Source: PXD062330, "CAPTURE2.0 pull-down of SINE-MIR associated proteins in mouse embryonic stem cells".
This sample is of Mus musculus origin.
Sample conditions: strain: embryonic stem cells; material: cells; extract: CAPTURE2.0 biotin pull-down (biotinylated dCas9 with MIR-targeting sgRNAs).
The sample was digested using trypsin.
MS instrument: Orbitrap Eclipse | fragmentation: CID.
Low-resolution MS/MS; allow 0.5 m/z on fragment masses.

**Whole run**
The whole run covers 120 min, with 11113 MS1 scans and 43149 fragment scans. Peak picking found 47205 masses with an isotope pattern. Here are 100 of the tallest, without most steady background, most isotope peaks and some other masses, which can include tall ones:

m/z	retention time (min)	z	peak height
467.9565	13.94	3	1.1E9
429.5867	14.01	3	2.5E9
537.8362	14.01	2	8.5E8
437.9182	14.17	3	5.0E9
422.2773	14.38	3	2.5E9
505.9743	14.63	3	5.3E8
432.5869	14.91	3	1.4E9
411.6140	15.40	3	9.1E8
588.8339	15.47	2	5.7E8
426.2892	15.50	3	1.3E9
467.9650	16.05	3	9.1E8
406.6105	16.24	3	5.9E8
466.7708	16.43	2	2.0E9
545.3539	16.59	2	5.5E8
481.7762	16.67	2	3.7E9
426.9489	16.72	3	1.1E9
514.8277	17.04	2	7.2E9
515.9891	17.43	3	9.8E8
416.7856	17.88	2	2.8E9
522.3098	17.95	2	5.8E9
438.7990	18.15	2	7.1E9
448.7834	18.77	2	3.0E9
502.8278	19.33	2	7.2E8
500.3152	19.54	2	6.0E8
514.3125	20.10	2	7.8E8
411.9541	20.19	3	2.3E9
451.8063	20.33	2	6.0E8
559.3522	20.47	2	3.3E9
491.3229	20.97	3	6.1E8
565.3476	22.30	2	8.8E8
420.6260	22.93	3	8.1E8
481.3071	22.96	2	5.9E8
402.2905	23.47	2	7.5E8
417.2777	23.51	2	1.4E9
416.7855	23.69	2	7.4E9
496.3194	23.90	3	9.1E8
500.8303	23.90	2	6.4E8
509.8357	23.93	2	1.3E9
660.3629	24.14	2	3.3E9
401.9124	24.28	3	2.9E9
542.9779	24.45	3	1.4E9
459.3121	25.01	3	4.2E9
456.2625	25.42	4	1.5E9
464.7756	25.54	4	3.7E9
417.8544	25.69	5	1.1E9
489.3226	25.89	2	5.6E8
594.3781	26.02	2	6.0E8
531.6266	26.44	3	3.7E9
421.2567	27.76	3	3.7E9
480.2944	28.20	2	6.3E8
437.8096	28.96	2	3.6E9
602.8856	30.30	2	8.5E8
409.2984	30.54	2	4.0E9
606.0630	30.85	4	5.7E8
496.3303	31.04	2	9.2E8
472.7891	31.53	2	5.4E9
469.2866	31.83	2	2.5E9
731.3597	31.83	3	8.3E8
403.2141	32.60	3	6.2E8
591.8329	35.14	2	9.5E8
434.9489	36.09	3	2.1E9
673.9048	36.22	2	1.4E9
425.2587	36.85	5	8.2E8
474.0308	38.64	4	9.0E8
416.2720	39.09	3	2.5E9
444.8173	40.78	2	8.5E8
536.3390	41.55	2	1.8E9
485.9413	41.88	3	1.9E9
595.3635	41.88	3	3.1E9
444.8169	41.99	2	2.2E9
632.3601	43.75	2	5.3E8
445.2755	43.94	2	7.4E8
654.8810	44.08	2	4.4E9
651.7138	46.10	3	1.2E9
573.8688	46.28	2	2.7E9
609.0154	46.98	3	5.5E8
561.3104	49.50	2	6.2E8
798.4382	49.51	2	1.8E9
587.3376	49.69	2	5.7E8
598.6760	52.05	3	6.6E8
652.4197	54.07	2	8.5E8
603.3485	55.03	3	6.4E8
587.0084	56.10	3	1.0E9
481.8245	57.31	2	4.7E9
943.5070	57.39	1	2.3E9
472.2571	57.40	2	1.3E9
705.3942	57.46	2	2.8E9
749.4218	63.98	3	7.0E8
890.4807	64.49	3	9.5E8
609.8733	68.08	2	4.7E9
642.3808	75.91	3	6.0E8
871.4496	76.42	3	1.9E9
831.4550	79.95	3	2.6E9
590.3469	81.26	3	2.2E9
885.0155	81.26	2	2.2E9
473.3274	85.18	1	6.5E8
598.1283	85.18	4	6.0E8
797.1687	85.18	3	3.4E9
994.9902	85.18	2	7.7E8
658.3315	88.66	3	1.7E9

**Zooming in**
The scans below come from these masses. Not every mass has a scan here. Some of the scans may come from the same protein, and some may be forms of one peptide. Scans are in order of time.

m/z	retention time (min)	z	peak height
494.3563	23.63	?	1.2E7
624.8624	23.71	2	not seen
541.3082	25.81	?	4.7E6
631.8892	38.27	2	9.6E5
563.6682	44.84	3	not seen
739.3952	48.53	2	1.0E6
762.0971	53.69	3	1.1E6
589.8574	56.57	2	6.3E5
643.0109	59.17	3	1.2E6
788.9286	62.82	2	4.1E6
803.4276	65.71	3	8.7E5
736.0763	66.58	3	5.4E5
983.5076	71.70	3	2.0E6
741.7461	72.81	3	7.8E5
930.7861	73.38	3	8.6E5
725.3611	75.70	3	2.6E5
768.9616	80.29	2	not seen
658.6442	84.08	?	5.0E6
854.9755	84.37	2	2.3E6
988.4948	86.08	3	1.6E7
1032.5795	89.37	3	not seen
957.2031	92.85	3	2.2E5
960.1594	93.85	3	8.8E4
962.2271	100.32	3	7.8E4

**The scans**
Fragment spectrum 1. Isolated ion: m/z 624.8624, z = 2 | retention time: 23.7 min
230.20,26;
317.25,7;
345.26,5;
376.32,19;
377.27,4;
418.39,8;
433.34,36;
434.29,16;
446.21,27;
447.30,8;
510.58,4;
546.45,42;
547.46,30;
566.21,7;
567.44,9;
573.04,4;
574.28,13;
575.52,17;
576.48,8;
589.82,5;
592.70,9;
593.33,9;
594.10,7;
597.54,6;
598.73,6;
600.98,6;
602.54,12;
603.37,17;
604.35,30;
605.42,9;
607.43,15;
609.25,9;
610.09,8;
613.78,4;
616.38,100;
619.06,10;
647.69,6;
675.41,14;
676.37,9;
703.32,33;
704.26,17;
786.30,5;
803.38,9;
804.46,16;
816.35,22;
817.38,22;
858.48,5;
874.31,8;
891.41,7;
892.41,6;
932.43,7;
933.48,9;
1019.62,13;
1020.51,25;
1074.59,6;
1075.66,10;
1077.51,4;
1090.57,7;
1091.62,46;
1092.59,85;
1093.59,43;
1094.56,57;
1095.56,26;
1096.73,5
Ion assignments: y1 (376.32); y3 (574.28); y4 (703.32); y5 (804.46); b3 (546.45); b4 (675.41); y1 13C (377.27); y4 13C (704.26)
Proposed peptide: [+229.1629]-NTTEPTK[+229.1629]
Assignment confidence: speculative, 35%
Close rivals: [+229.1629]-SEIENAK[+229.1629] (speculative, 15%); anything else (tentative, 50%)

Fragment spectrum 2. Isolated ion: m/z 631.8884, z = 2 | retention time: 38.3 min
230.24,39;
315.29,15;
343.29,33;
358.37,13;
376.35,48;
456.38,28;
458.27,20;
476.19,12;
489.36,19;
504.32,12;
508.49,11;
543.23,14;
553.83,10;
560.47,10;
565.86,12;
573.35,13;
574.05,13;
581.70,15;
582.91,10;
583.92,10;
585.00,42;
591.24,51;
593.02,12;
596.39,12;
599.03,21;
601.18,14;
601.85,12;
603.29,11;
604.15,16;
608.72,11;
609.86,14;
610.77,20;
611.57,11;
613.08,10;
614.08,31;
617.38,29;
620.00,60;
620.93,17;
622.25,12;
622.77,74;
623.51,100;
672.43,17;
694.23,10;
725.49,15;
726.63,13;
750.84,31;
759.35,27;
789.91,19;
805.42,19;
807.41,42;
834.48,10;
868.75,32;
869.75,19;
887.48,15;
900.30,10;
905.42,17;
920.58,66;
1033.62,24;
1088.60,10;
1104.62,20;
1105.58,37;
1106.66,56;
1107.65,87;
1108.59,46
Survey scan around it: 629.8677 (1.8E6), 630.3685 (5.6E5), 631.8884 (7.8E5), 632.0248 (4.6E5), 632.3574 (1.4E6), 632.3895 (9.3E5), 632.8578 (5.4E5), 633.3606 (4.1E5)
Ion assignments: y1 (376.35); y2 (504.32); y3 (591.24); y5 (807.41); y6 (920.58); b1 (343.29); b2 (456.38); b4 (672.43); b5 (759.35); b6 (887.48); y1-H2O (358.37); y3-H2O (573.35); a1 (315.29); p-H2O 2+ (622.77)
Proposed peptide: [+229.1629]-LLSESQK[+229.1629]
Assignment confidence: firm, 98%

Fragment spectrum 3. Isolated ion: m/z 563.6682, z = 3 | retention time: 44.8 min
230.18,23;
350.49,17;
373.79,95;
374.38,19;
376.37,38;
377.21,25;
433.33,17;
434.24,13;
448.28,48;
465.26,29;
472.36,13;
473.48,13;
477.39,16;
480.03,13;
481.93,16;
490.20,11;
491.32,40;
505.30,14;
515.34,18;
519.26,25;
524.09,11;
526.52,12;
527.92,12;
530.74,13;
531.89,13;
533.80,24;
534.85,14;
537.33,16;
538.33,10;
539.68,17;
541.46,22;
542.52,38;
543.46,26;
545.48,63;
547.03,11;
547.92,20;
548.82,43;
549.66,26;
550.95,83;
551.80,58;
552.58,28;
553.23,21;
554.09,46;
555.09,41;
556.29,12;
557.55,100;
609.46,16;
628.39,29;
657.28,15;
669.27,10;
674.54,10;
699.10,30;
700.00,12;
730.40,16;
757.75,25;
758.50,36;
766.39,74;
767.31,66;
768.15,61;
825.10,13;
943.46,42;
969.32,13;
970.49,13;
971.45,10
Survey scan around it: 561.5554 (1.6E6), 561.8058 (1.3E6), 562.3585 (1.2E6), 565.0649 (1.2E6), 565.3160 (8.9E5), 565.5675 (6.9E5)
Ion assignments: no assignments
Proposed peptide: unidentified

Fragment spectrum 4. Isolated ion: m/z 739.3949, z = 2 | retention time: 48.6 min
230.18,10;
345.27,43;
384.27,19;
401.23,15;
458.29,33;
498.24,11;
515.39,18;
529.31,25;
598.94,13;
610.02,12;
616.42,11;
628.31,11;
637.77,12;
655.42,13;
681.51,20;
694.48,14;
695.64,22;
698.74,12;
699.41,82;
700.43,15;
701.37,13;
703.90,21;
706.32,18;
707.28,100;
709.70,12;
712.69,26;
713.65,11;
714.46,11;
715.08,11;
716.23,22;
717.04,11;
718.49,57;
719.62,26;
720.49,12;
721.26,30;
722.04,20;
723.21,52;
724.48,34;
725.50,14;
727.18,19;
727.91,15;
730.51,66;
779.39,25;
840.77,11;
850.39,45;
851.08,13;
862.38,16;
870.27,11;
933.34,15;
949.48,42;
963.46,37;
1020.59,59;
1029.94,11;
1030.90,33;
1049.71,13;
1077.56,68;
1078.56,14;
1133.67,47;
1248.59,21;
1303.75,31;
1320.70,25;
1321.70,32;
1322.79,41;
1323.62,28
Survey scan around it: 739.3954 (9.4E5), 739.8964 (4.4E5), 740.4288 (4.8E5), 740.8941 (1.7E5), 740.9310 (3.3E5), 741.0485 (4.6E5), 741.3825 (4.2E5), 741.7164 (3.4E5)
Ion assignments: y3 (401.23); y4 (515.39); y5 (628.31); y6 (699.41); y7 (862.38); y8 (949.48); y9 (1020.59); y10 (1133.67); b1 (345.27); b2 (458.29); b3 (529.31); b4 (616.42); b5 (779.39); b6 (850.39); b7 (963.46); b8 (1077.56); b10 (1303.75); y3-NH3 (384.27); y4-NH3 (498.24); p-H2O 2+ (730.51); y6 13C (700.43); b8 13C (1078.56)
Proposed peptide: [+229.1629]-DLASYAINPER
Assignment confidence: firm, 99%

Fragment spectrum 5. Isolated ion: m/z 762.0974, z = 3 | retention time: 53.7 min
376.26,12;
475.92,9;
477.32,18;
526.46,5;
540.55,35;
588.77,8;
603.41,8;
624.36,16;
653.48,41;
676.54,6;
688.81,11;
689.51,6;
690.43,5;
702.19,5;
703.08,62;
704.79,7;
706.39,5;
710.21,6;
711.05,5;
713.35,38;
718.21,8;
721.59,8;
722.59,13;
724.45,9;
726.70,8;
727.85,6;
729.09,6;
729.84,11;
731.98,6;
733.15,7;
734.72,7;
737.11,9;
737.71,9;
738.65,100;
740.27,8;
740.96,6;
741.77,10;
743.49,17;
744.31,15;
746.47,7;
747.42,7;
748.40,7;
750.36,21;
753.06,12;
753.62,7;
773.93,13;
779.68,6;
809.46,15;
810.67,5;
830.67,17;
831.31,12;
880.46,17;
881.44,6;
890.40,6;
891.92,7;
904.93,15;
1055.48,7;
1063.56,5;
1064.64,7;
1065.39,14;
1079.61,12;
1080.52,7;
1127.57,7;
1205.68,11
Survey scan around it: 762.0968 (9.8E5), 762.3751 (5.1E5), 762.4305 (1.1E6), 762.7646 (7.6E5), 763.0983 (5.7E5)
Ion assignments: y1 (376.26); y2 (477.32); y3 (624.36); y5 (809.46); y6 (880.46); y9 (1205.68); y9 2+ (603.41); b4 2+ (475.92); b5 (1079.61); b5 2+ (540.55); b7 2+ (653.48); b8 2+ (703.08); b9 2+ (738.65); b10 2+ (773.93); b11 2+ (831.31); b12 2+ (904.93); a2 (706.39); b9-NH3 2+ or b9-H2O 2+ (729.84); y6 13C (881.44); b5 13C (1080.52)
Proposed peptide: [+229.1629]-K[+229.1629]FSEEPEVAANFTK[+229.1629]
Assignment confidence: firm, 99%

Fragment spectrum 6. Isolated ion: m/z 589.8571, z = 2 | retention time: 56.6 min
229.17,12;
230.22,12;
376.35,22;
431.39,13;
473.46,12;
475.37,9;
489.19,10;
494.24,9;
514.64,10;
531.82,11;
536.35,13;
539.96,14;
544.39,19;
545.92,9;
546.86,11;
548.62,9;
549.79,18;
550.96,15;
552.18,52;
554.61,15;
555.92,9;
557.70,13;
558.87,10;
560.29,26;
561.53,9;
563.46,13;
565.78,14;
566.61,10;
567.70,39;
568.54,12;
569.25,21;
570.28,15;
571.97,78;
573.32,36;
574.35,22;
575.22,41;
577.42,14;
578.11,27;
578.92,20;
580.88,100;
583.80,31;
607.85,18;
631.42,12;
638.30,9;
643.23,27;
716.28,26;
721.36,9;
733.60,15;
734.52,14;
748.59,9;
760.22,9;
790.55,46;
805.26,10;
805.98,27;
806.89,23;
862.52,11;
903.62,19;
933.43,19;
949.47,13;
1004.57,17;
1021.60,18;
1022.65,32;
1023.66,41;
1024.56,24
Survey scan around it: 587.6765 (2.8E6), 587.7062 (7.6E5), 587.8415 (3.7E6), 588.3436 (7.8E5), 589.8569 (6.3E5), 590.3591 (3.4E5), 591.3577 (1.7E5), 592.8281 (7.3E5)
Ion assignments: y4 (536.35); y6 (748.59); y7 (862.52); b2 (431.39); b3 (544.39); b5 (790.55); b6 (903.62); b7 (1004.57); p-H2O 2+ (580.88)
Proposed peptide: [+229.1629]-SNLVFLTR
Assignment confidence: firm, 99%

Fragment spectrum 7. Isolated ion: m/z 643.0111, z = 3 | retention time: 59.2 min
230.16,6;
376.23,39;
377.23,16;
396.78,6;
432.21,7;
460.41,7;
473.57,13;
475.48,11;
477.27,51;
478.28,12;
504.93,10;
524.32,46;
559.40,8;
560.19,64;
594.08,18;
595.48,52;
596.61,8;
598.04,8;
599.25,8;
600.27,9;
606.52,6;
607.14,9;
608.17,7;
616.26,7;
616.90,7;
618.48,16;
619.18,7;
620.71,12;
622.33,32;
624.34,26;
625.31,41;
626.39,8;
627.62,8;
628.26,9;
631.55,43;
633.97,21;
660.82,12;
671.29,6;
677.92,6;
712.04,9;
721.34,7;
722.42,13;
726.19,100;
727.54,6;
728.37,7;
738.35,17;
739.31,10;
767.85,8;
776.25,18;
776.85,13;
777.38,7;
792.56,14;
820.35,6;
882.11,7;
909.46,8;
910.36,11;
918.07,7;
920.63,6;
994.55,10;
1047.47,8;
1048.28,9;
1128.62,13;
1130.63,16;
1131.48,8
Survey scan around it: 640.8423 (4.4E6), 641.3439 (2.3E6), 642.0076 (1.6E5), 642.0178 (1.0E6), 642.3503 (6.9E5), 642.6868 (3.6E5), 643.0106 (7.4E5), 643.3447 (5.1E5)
Compared with scan 5, this peptide measures about 357.26 Da lighter. Recurring here: that scan's y1, y2 and y3. Moved by the same mass, divided by the ion's charge: that scan's b5 to 722.42 (b4 here), b8 2+ to 524.32 (b7 2+ here), b9 2+ to 560.19 (b8 2+ here), b10 2+ to 595.48 (b9 2+ here), b12 2+ to 726.19 (b11 2+ here).
Ion assignments: y1 (376.23); y2 (477.27); y3 (624.34); y4 (738.35); b4 (722.42); b7 (1047.47); b7 2+ (524.32); b8 2+ (560.19); b9 2+ (595.48); b11 2+ (726.19); b12 2+ (776.85); y4-NH3 (721.34); y2 13C (478.28); y4 13C (739.31)
Proposed peptide: [+229.1629]-FSEEPEVAANFTK[+229.1629]
Assignment confidence: firm, 99%

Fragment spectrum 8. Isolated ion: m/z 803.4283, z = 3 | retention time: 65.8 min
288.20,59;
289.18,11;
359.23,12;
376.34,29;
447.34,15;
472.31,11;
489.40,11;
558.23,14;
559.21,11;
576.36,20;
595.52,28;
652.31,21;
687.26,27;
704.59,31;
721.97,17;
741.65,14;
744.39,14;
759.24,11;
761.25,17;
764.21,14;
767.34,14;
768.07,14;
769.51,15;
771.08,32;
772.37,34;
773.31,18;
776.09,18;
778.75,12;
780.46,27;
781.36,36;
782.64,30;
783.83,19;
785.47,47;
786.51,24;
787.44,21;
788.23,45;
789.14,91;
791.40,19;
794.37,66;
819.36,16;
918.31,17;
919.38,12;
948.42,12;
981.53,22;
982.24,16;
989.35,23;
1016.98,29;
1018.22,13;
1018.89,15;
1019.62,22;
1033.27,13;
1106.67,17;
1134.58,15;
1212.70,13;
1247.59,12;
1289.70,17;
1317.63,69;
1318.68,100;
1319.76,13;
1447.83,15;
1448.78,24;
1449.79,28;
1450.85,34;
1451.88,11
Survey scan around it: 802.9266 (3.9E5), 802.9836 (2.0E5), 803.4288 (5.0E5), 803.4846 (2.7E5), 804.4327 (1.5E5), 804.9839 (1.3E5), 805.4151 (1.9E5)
Ion assignments: y1 (376.34); y2 (447.34); y3 (576.36); y4 (704.59); y6 (948.42); y8 (1106.67); b9 2+ (595.52); b17 2+ (1016.98); b12-H2O 2+ (721.97); y5 or y13 2+ (819.36); y7 or b7 (1019.62)
Proposed peptide: [+229.1629]-SIQTIC[+57.0215]SGLLSAEDQEAK[+229.1629]
Assignment confidence: firm, 99%

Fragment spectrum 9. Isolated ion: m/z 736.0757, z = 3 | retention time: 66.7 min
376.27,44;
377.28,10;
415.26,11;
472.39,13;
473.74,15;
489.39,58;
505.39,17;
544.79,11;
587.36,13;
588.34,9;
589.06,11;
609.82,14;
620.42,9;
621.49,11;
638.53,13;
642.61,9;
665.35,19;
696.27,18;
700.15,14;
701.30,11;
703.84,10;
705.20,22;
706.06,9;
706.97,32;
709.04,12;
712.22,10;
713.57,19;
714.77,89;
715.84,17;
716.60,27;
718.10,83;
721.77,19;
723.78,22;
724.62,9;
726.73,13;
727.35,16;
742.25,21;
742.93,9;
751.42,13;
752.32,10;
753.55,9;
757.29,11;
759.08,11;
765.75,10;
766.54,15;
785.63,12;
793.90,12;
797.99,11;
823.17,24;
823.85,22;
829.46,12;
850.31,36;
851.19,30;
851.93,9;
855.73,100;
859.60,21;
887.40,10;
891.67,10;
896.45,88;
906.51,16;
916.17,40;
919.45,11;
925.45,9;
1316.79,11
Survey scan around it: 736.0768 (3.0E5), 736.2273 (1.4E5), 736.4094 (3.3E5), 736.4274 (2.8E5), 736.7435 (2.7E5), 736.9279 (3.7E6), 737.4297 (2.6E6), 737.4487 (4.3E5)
Ion assignments: y1 (376.27); y2 (489.39); y13 2+ (851.93); b2 (505.39); b6 (925.45); b7 2+ (544.79); b9 2+ (665.35); b11 2+ (751.42); b14 2+ (916.17); y2-NH3 (472.39); b10-H2O 2+ (706.97); b13-H2O 2+ (850.31); b13 2+ or y6-H2O (859.60)
Proposed peptide: [+229.1629]-FQPPPEYQLTASELK[+229.1629]
Assignment confidence: firm, 99%

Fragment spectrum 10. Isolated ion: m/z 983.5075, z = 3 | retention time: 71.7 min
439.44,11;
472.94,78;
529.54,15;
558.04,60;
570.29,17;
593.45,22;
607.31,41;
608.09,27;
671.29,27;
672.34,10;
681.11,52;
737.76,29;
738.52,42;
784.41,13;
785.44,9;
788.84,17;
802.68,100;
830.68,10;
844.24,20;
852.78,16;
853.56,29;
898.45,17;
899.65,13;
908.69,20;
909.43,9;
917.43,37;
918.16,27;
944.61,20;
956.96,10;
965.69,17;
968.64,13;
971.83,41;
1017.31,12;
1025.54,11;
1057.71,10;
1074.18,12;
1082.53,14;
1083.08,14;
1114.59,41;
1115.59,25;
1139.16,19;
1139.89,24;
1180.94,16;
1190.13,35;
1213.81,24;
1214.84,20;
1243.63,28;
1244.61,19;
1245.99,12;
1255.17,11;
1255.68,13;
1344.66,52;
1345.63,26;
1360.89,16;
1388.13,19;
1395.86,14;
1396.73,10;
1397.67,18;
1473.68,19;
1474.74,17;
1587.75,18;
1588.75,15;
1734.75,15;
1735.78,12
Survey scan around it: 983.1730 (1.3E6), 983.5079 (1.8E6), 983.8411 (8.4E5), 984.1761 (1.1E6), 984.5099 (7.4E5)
Ion assignments: y4 (570.29); y5 (671.29); y6 (784.41); y7 (898.45); y9 (1114.59); y10 (1243.63); y11 (1344.66); y12 (1473.68); y13 (1587.75); y14 (1734.75); b4 (944.61); b4 2+ (472.94); b5 (1057.71); b5 2+ (529.54); b7 (1213.81); b7 2+ (607.31); b8 (1360.89); b8 2+ (681.11); b10 2+ (802.68); b14 2+ (1025.54); b15 2+ (1082.53); b16 2+ (1139.16); b18 2+ (1255.17); b11-H2O 2+ (844.24); b6 2+ or y9 2+ (558.04); b12-H2O 2+ or y15-H2O 2+ (908.69); y15 2+ or b12 2+ (917.43); y20 2+ or b17-H2O 2+ (1180.94); y5 13C (672.34); y9 13C (1115.59); b7 13C (1214.84); y10 13C (1244.61); y11 13C (1345.63); y12 13C (1474.74); y13 13C (1588.75); y14 13C (1735.78)
Proposed peptide: [+229.1629]-K[+229.1629]LEDLGVFNETEESNLTMYTR picked at isotope +1
Assignment confidence: good, 95%

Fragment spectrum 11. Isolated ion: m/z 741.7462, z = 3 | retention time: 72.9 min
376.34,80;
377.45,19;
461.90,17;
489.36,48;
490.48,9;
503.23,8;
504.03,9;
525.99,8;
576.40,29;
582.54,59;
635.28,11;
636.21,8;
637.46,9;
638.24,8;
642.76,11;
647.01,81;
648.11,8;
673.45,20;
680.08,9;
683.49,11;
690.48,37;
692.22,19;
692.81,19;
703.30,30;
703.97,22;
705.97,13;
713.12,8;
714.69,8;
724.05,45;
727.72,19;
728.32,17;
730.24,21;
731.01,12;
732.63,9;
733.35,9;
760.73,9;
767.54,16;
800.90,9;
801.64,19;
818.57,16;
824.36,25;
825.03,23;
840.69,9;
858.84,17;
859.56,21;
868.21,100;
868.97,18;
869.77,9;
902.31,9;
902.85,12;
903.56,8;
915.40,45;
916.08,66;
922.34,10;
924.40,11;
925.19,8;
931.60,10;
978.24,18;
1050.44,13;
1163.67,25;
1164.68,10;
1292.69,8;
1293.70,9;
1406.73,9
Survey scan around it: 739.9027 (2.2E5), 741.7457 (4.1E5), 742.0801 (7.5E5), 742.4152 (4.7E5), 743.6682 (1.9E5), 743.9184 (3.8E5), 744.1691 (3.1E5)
Ion assignments: y1 (376.34); y2 (489.36); y3 (576.40); y4 (690.48); y5 (818.57); y6 (931.60); b7 (1050.44); b7 2+ (525.99); b8 (1163.67); b8 2+ (582.54); b9 (1292.69); b9 2+ (647.01); b10 2+ (703.30); b11 2+ (767.54); b13 2+ (868.21); y4-NH3 (673.45); b14 2+ or y14 2+ (924.40); y1 13C (377.45); y2 13C (490.48); b8 13C (1164.68)
Proposed peptide: [+229.1629]-FSSELEQIELQNSIK[+229.1629]
Assignment confidence: firm, 99%

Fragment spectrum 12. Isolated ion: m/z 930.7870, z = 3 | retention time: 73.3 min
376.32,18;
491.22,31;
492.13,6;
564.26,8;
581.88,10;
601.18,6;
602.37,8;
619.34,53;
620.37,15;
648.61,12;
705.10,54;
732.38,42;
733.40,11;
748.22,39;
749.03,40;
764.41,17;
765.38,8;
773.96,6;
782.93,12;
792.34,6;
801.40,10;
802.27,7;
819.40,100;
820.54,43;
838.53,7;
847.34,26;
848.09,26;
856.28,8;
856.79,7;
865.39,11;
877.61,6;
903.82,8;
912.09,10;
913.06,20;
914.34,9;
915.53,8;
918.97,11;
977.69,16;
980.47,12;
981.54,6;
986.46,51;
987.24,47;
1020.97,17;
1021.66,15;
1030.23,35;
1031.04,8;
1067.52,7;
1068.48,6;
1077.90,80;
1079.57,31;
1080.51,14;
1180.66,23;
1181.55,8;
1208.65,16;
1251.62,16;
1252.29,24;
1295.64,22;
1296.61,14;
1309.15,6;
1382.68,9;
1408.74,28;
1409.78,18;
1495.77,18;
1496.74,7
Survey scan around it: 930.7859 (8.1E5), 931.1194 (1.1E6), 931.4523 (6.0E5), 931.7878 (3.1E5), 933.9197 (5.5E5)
Ion assignments: y4 (376.32); y5 (491.22); y6 (619.34); y7 (732.38); y8 (819.40); y10 (1079.57); y11 (1208.65); y13 (1382.68); b6 (764.41); b7 (865.39); b8 (980.47); b9 (1067.52); b10 (1180.66); b12 (1408.74); b12 2+ (705.10); b17 2+ (986.46); b18 2+ (1030.23); b22 2+ (1251.62); y6-NH3 (602.37); y8-H2O (801.40); b14-H2O 2+ (782.93); b17-H2O 2+ (977.69); b18-H2O 2+ (1020.97); b19-H2O 2+ (1077.90); y12 2+ or b11 2+ (648.61); y14 2+ or b13 2+ (748.22); y12 or b11 (1295.64); y14 or b13 (1495.77); y5 13C (492.13); y6 13C (620.37); y7 13C (733.40); b6 13C (765.38); y8 13C (820.54); b8 13C (981.54); y10 13C (1080.51); b10 13C (1181.55); b12 13C (1409.78)
Proposed peptide: [+229.1629]-STTSSATDSLDLSSEFLSLQDSGGR
Assignment confidence: firm, 99%

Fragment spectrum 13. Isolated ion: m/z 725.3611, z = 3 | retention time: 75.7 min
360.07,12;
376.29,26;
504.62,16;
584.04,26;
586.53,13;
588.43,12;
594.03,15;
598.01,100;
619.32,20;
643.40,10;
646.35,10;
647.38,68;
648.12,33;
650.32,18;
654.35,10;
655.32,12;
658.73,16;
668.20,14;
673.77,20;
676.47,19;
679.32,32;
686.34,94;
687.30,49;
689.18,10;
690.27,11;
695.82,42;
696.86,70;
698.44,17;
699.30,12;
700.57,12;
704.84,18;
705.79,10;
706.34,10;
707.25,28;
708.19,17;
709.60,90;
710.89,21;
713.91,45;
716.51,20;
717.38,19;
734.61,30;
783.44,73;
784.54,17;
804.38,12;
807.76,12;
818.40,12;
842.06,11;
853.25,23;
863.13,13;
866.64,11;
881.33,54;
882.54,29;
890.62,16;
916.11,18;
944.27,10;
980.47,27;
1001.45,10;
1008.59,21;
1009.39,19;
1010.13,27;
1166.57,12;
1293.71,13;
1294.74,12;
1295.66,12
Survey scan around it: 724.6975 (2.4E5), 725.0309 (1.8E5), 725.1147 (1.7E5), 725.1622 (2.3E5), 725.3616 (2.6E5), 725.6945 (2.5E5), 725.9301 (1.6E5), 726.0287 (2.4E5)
Ion assignments: y3 (360.07); y5 (619.32); y7 (881.33); y8 (980.47); y9 (1166.57); y9 2+ (584.04); y10 2+ (648.12); b3 (655.32); b4 (783.44); b6 (1008.59); b7 2+ (598.01); b8 (1293.71); b8 2+ (647.38); b4 13C (784.54); b8 13C (1294.74)
Proposed peptide: [+229.1629]-YYVQPQWVFDC[+57.0215]VNAR
Assignment confidence: firm, 99%

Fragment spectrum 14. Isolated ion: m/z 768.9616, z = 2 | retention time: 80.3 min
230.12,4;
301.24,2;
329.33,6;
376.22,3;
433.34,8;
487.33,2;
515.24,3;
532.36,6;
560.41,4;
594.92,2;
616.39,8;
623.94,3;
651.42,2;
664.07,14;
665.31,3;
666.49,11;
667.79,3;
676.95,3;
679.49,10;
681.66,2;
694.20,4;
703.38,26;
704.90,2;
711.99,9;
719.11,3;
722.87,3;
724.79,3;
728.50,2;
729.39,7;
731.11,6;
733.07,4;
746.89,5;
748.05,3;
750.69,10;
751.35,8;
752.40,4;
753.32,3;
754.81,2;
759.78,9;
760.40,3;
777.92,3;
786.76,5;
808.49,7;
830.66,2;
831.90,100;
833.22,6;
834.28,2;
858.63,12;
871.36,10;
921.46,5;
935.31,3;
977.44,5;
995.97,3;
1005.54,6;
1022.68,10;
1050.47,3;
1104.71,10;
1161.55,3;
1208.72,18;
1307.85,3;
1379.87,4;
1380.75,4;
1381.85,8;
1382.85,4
Ion assignments: y1 (376.22); y2 (433.34); y3 (532.36); y4 (679.49); y5 (808.49); y7 (1022.68); y8 (1208.72); b1 (329.33); b3 (616.39); b4 (729.39); b5 (858.63); b6 (1005.54); b7 (1104.71); b8 (1161.55); a1 (301.24); a2 (487.33); p-H2O 2+ (759.78)
Proposed peptide: [+229.1629]-VWTLEFVGK[+229.1629]
Assignment confidence: firm, 99%

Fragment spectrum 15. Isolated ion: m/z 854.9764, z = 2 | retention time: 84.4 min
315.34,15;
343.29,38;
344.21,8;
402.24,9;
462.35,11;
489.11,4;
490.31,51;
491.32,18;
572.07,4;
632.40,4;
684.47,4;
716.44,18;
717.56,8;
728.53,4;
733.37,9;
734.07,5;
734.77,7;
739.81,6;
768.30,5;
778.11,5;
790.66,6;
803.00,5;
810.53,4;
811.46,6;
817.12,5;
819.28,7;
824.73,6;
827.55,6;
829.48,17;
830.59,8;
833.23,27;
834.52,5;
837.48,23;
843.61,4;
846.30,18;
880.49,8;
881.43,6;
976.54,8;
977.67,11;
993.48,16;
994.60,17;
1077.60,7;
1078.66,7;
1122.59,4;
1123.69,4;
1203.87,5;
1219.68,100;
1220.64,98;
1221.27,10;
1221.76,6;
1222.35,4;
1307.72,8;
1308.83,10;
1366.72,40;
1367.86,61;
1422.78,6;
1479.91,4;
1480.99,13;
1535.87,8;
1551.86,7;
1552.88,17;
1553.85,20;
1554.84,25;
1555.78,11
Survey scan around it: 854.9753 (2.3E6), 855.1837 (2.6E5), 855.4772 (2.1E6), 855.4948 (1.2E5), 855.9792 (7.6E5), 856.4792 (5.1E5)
Ion assignments: y3 (402.24); y5 (632.40); y6 (733.37); y7 (880.49); y8 (993.48); y9 (1122.59); y10 (1219.68); y11 (1366.72); b1 (343.29); b2 (490.31); b4 (716.44); b5 (829.48); b7 (1077.60); b9 (1307.72); b5-H2O (811.46); a1 (315.34); a2 (462.35); p-H2O 2+ (846.30); b2 13C (491.32); b4 13C (717.56); b5 13C (830.59); y7 13C (881.43); y9 13C (1123.69)
Proposed peptide: [+229.1629]-LFPELFTTENLR
Assignment confidence: firm, 99%

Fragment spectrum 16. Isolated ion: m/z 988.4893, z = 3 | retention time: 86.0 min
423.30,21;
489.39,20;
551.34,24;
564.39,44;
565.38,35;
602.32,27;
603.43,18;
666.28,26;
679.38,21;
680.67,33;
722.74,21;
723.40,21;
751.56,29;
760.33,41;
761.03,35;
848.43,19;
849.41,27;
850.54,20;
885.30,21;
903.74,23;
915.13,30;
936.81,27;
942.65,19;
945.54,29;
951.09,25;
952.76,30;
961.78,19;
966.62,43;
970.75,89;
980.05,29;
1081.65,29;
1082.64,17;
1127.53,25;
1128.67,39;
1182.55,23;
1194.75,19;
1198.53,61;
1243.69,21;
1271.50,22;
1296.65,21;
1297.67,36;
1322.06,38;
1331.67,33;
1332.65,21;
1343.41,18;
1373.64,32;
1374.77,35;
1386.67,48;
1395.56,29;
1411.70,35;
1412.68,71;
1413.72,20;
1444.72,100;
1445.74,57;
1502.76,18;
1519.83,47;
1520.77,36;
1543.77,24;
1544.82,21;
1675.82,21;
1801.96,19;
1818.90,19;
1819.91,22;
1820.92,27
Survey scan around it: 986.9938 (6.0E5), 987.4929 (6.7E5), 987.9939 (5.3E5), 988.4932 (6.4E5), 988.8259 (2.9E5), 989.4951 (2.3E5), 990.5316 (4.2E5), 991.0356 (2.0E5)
Ion assignments: y3 (423.30); y4 (551.34); y8 (966.62); y9 (1081.65); y10 (1194.75); y13 (1519.83); b9 (1331.67); b10 (1444.72); b20 2+ (1271.50); b21 2+ (1322.06); b22 2+ (1395.56); y13-NH3 (1502.76); y13-H2O 2+ (751.56); y13 2+ or b4-H2O (760.33); y9 13C (1082.64); b9 13C (1332.65); b10 13C (1445.74); y13 13C (1520.77)
Proposed peptide: [+229.1629]-QQYEGYGFEIPDILDSNTLQTFR
Assignment confidence: good, 90%

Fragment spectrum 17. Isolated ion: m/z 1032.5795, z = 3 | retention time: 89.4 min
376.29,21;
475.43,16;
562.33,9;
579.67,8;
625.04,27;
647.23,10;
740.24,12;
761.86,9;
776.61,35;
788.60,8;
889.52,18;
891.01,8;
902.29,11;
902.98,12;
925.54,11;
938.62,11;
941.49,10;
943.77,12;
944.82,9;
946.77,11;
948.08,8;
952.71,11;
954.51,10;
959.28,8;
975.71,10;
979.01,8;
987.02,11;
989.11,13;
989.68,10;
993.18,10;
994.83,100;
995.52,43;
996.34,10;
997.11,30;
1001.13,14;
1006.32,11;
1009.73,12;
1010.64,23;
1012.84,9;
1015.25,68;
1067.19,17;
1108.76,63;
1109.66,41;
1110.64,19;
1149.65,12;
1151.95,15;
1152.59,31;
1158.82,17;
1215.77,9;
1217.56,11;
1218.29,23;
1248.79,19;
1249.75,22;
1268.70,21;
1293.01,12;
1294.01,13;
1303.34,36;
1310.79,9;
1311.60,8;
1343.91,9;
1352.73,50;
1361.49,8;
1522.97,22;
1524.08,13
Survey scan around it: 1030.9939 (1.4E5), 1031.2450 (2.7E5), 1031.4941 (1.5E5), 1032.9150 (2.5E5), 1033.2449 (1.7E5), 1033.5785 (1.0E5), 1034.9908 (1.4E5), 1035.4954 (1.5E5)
Ion assignments: y1 (376.29); y8 (1151.95); y9 (1248.79); y9 2+ (625.04); y14 2+ (902.98); y16 2+ (994.83); b7 (1009.73); b8 (1108.76); b10 (1293.01); b22 2+ (1303.34); b8 13C (1109.66)
Proposed peptide: [+229.1629]-IPLDELVVPSPDFPVPSPYLLSDK[+229.1629]
Assignment confidence: good, 90%

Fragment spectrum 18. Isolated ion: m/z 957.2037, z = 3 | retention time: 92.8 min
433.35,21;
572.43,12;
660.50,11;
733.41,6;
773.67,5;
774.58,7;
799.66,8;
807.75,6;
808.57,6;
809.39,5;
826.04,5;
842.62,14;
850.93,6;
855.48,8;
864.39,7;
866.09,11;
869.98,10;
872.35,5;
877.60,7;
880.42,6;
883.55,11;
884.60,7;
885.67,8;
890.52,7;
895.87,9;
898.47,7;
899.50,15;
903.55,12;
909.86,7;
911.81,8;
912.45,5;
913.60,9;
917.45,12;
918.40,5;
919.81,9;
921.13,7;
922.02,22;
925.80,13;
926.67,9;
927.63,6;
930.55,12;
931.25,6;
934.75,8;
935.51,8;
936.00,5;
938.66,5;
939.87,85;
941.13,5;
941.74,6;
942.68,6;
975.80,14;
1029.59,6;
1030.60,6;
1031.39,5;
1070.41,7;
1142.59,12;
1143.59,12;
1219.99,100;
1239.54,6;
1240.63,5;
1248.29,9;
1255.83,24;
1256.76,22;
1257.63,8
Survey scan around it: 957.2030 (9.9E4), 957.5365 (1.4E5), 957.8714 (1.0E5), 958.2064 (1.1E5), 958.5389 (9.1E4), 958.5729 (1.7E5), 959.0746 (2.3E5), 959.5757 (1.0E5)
Ion assignments: y2 (433.35); y4 (660.50); y5 (773.67); y14 2+ (921.13); b7 (1029.59); b9 (1255.83); b14 2+ (919.81); y8-H2O (1143.59); b6-H2O (898.47); b8 or y18 2+ (1142.59); b9 13C (1256.76)
Proposed peptide: [+229.1629]-EVEEISLLLPQVEEC[+57.0215]VLNLGK[+229.1629]
Assignment confidence: good, 90%

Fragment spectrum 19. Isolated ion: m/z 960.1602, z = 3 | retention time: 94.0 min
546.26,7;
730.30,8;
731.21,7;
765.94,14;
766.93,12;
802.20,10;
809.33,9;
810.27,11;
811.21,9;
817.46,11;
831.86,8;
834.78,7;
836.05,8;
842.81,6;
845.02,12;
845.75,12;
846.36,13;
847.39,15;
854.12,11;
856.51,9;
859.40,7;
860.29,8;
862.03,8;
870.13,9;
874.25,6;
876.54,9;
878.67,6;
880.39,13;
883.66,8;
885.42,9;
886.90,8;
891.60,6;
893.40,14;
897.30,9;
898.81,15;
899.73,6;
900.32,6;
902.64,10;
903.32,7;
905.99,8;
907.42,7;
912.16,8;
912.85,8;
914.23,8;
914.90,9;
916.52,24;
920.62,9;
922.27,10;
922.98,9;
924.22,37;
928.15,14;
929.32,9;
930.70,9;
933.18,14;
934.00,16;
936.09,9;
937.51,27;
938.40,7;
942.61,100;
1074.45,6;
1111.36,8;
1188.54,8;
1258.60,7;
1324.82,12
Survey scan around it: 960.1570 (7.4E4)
Ion assignments: y5 (546.26); y7 (730.30); y8 (859.40); y12 (1258.60); y18 2+ (874.25); b14-H2O 2+ (765.94)
Proposed peptide: [+229.1629]-PSVLGSMMVASTSAAASLQEALENAGR picked at isotope +1
Assignment confidence: tentative, 60%
Close rivals: anything else (tentative, 40%)

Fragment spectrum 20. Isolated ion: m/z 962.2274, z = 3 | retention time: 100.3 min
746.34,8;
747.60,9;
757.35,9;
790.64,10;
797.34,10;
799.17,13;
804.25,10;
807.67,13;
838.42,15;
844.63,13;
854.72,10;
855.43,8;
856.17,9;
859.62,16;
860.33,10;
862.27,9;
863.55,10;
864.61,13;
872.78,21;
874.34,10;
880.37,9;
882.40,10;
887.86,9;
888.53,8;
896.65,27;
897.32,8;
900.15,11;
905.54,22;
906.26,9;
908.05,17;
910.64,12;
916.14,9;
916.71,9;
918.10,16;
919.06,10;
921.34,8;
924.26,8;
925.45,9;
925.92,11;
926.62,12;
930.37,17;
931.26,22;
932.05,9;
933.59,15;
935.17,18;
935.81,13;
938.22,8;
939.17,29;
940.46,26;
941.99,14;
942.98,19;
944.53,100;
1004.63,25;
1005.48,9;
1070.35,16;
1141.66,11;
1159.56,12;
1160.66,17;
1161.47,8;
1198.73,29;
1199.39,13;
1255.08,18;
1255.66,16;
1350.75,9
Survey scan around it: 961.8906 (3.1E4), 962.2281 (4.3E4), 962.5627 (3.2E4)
Ion assignments: y4 (746.34); y5 (859.62); b5 (757.35); b9 (1159.56); b13 2+ (799.17); b9-H2O (1141.66)
Proposed peptide: [+229.1629]-EITAIESSVPVQLLESVLQELK[+229.1629] picked at isotope +1
Assignment confidence: tentative, 60%
Close rivals: anything else (tentative, 40%)

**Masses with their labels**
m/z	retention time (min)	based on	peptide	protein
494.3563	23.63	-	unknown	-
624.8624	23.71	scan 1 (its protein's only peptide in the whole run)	[+229.1629]-NTTEPTK[+229.1629] (only a guess)	Gnptab, if the peptide is right (rests on one peptide)
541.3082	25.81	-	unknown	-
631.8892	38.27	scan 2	[+229.1629]-LLSESQK[+229.1629]	Bend3 (or a close relative)
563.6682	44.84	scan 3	unknown	-
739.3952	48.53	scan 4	[+229.1629]-DLASYAINPER	Bend3
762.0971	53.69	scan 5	[+229.1629]-K[+229.1629]FSEEPEVAANFTK[+229.1629]	Nop56
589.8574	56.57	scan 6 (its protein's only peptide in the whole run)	[+229.1629]-SNLVFLTR	Znf516 (rests on one peptide)
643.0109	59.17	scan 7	[+229.1629]-FSEEPEVAANFTK[+229.1629]	Nop56
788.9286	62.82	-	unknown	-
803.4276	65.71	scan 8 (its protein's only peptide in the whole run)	[+229.1629]-SIQTIC[+57.0215]SGLLSAEDQEAK[+229.1629]	Rsbn1l (rests on one peptide)
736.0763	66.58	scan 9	[+229.1629]-FQPPPEYQLTASELK[+229.1629]	Bend3
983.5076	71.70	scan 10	[+229.1629]-K[+229.1629]LEDLGVFNETEESNLTMYTR picked at isotope +1	Atad2
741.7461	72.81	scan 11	[+229.1629]-FSSELEQIELQNSIK[+229.1629]	Tma16
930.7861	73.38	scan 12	[+229.1629]-STTSSATDSLDLSSEFLSLQDSGGR	Atad2
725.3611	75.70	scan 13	[+229.1629]-YYVQPQWVFDC[+57.0215]VNAR	Pes1
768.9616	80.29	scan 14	[+229.1629]-VWTLEFVGK[+229.1629]	Bend3
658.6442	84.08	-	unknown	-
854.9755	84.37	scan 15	[+229.1629]-LFPELFTTENLR	Bend3
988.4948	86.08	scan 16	[+229.1629]-QQYEGYGFEIPDILDSNTLQTFR	Tma16
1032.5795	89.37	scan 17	[+229.1629]-IPLDELVVPSPDFPVPSPYLLSDK[+229.1629]	Bend3
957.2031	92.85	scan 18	[+229.1629]-EVEEISLLLPQVEEC[+57.0215]VLNLGK[+229.1629]	Nop56
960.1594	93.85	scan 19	[+229.1629]-PSVLGSMMVASTSAAASLQEALENAGR picked at isotope +1 (uncertain)	Nup155, if the peptide is right
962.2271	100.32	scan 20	[+229.1629]-EITAIESSVPVQLLESVLQELK[+229.1629] picked at isotope +1 (uncertain)	Nup155, if the peptide is right

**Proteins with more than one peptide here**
- Scans 2, 4, 9, 14, 15 and 17: 6 peptides of BEN domain-containing protein 3 (Bend3, Q6PAL0). These scans cover residues 168-174, 237-251, 627-635, 666-676, 698-721 and 744-755 of its 825 residues. 1 of the peptides could also come from a close relative.
- Scans 5, 7 and 18: 3 peptides of Nucleolar protein 56 (Nop56, Q9D6Z1). These scans cover residues 21-41 and 552-565 of its 580 residues.
- Scans 10 and 12: 2 peptides of ATPase family AAA domain-containing protein 2 (Atad2, G3X963). These scans cover residues 14-38 and 199-219 of its 1364 residues.
- Scans 11 and 16: 2 peptides of Translation machinery-associated protein 16 (Tma16, Q9CR02). These scans cover residues 85-99 and 122-144 of its 221 residues.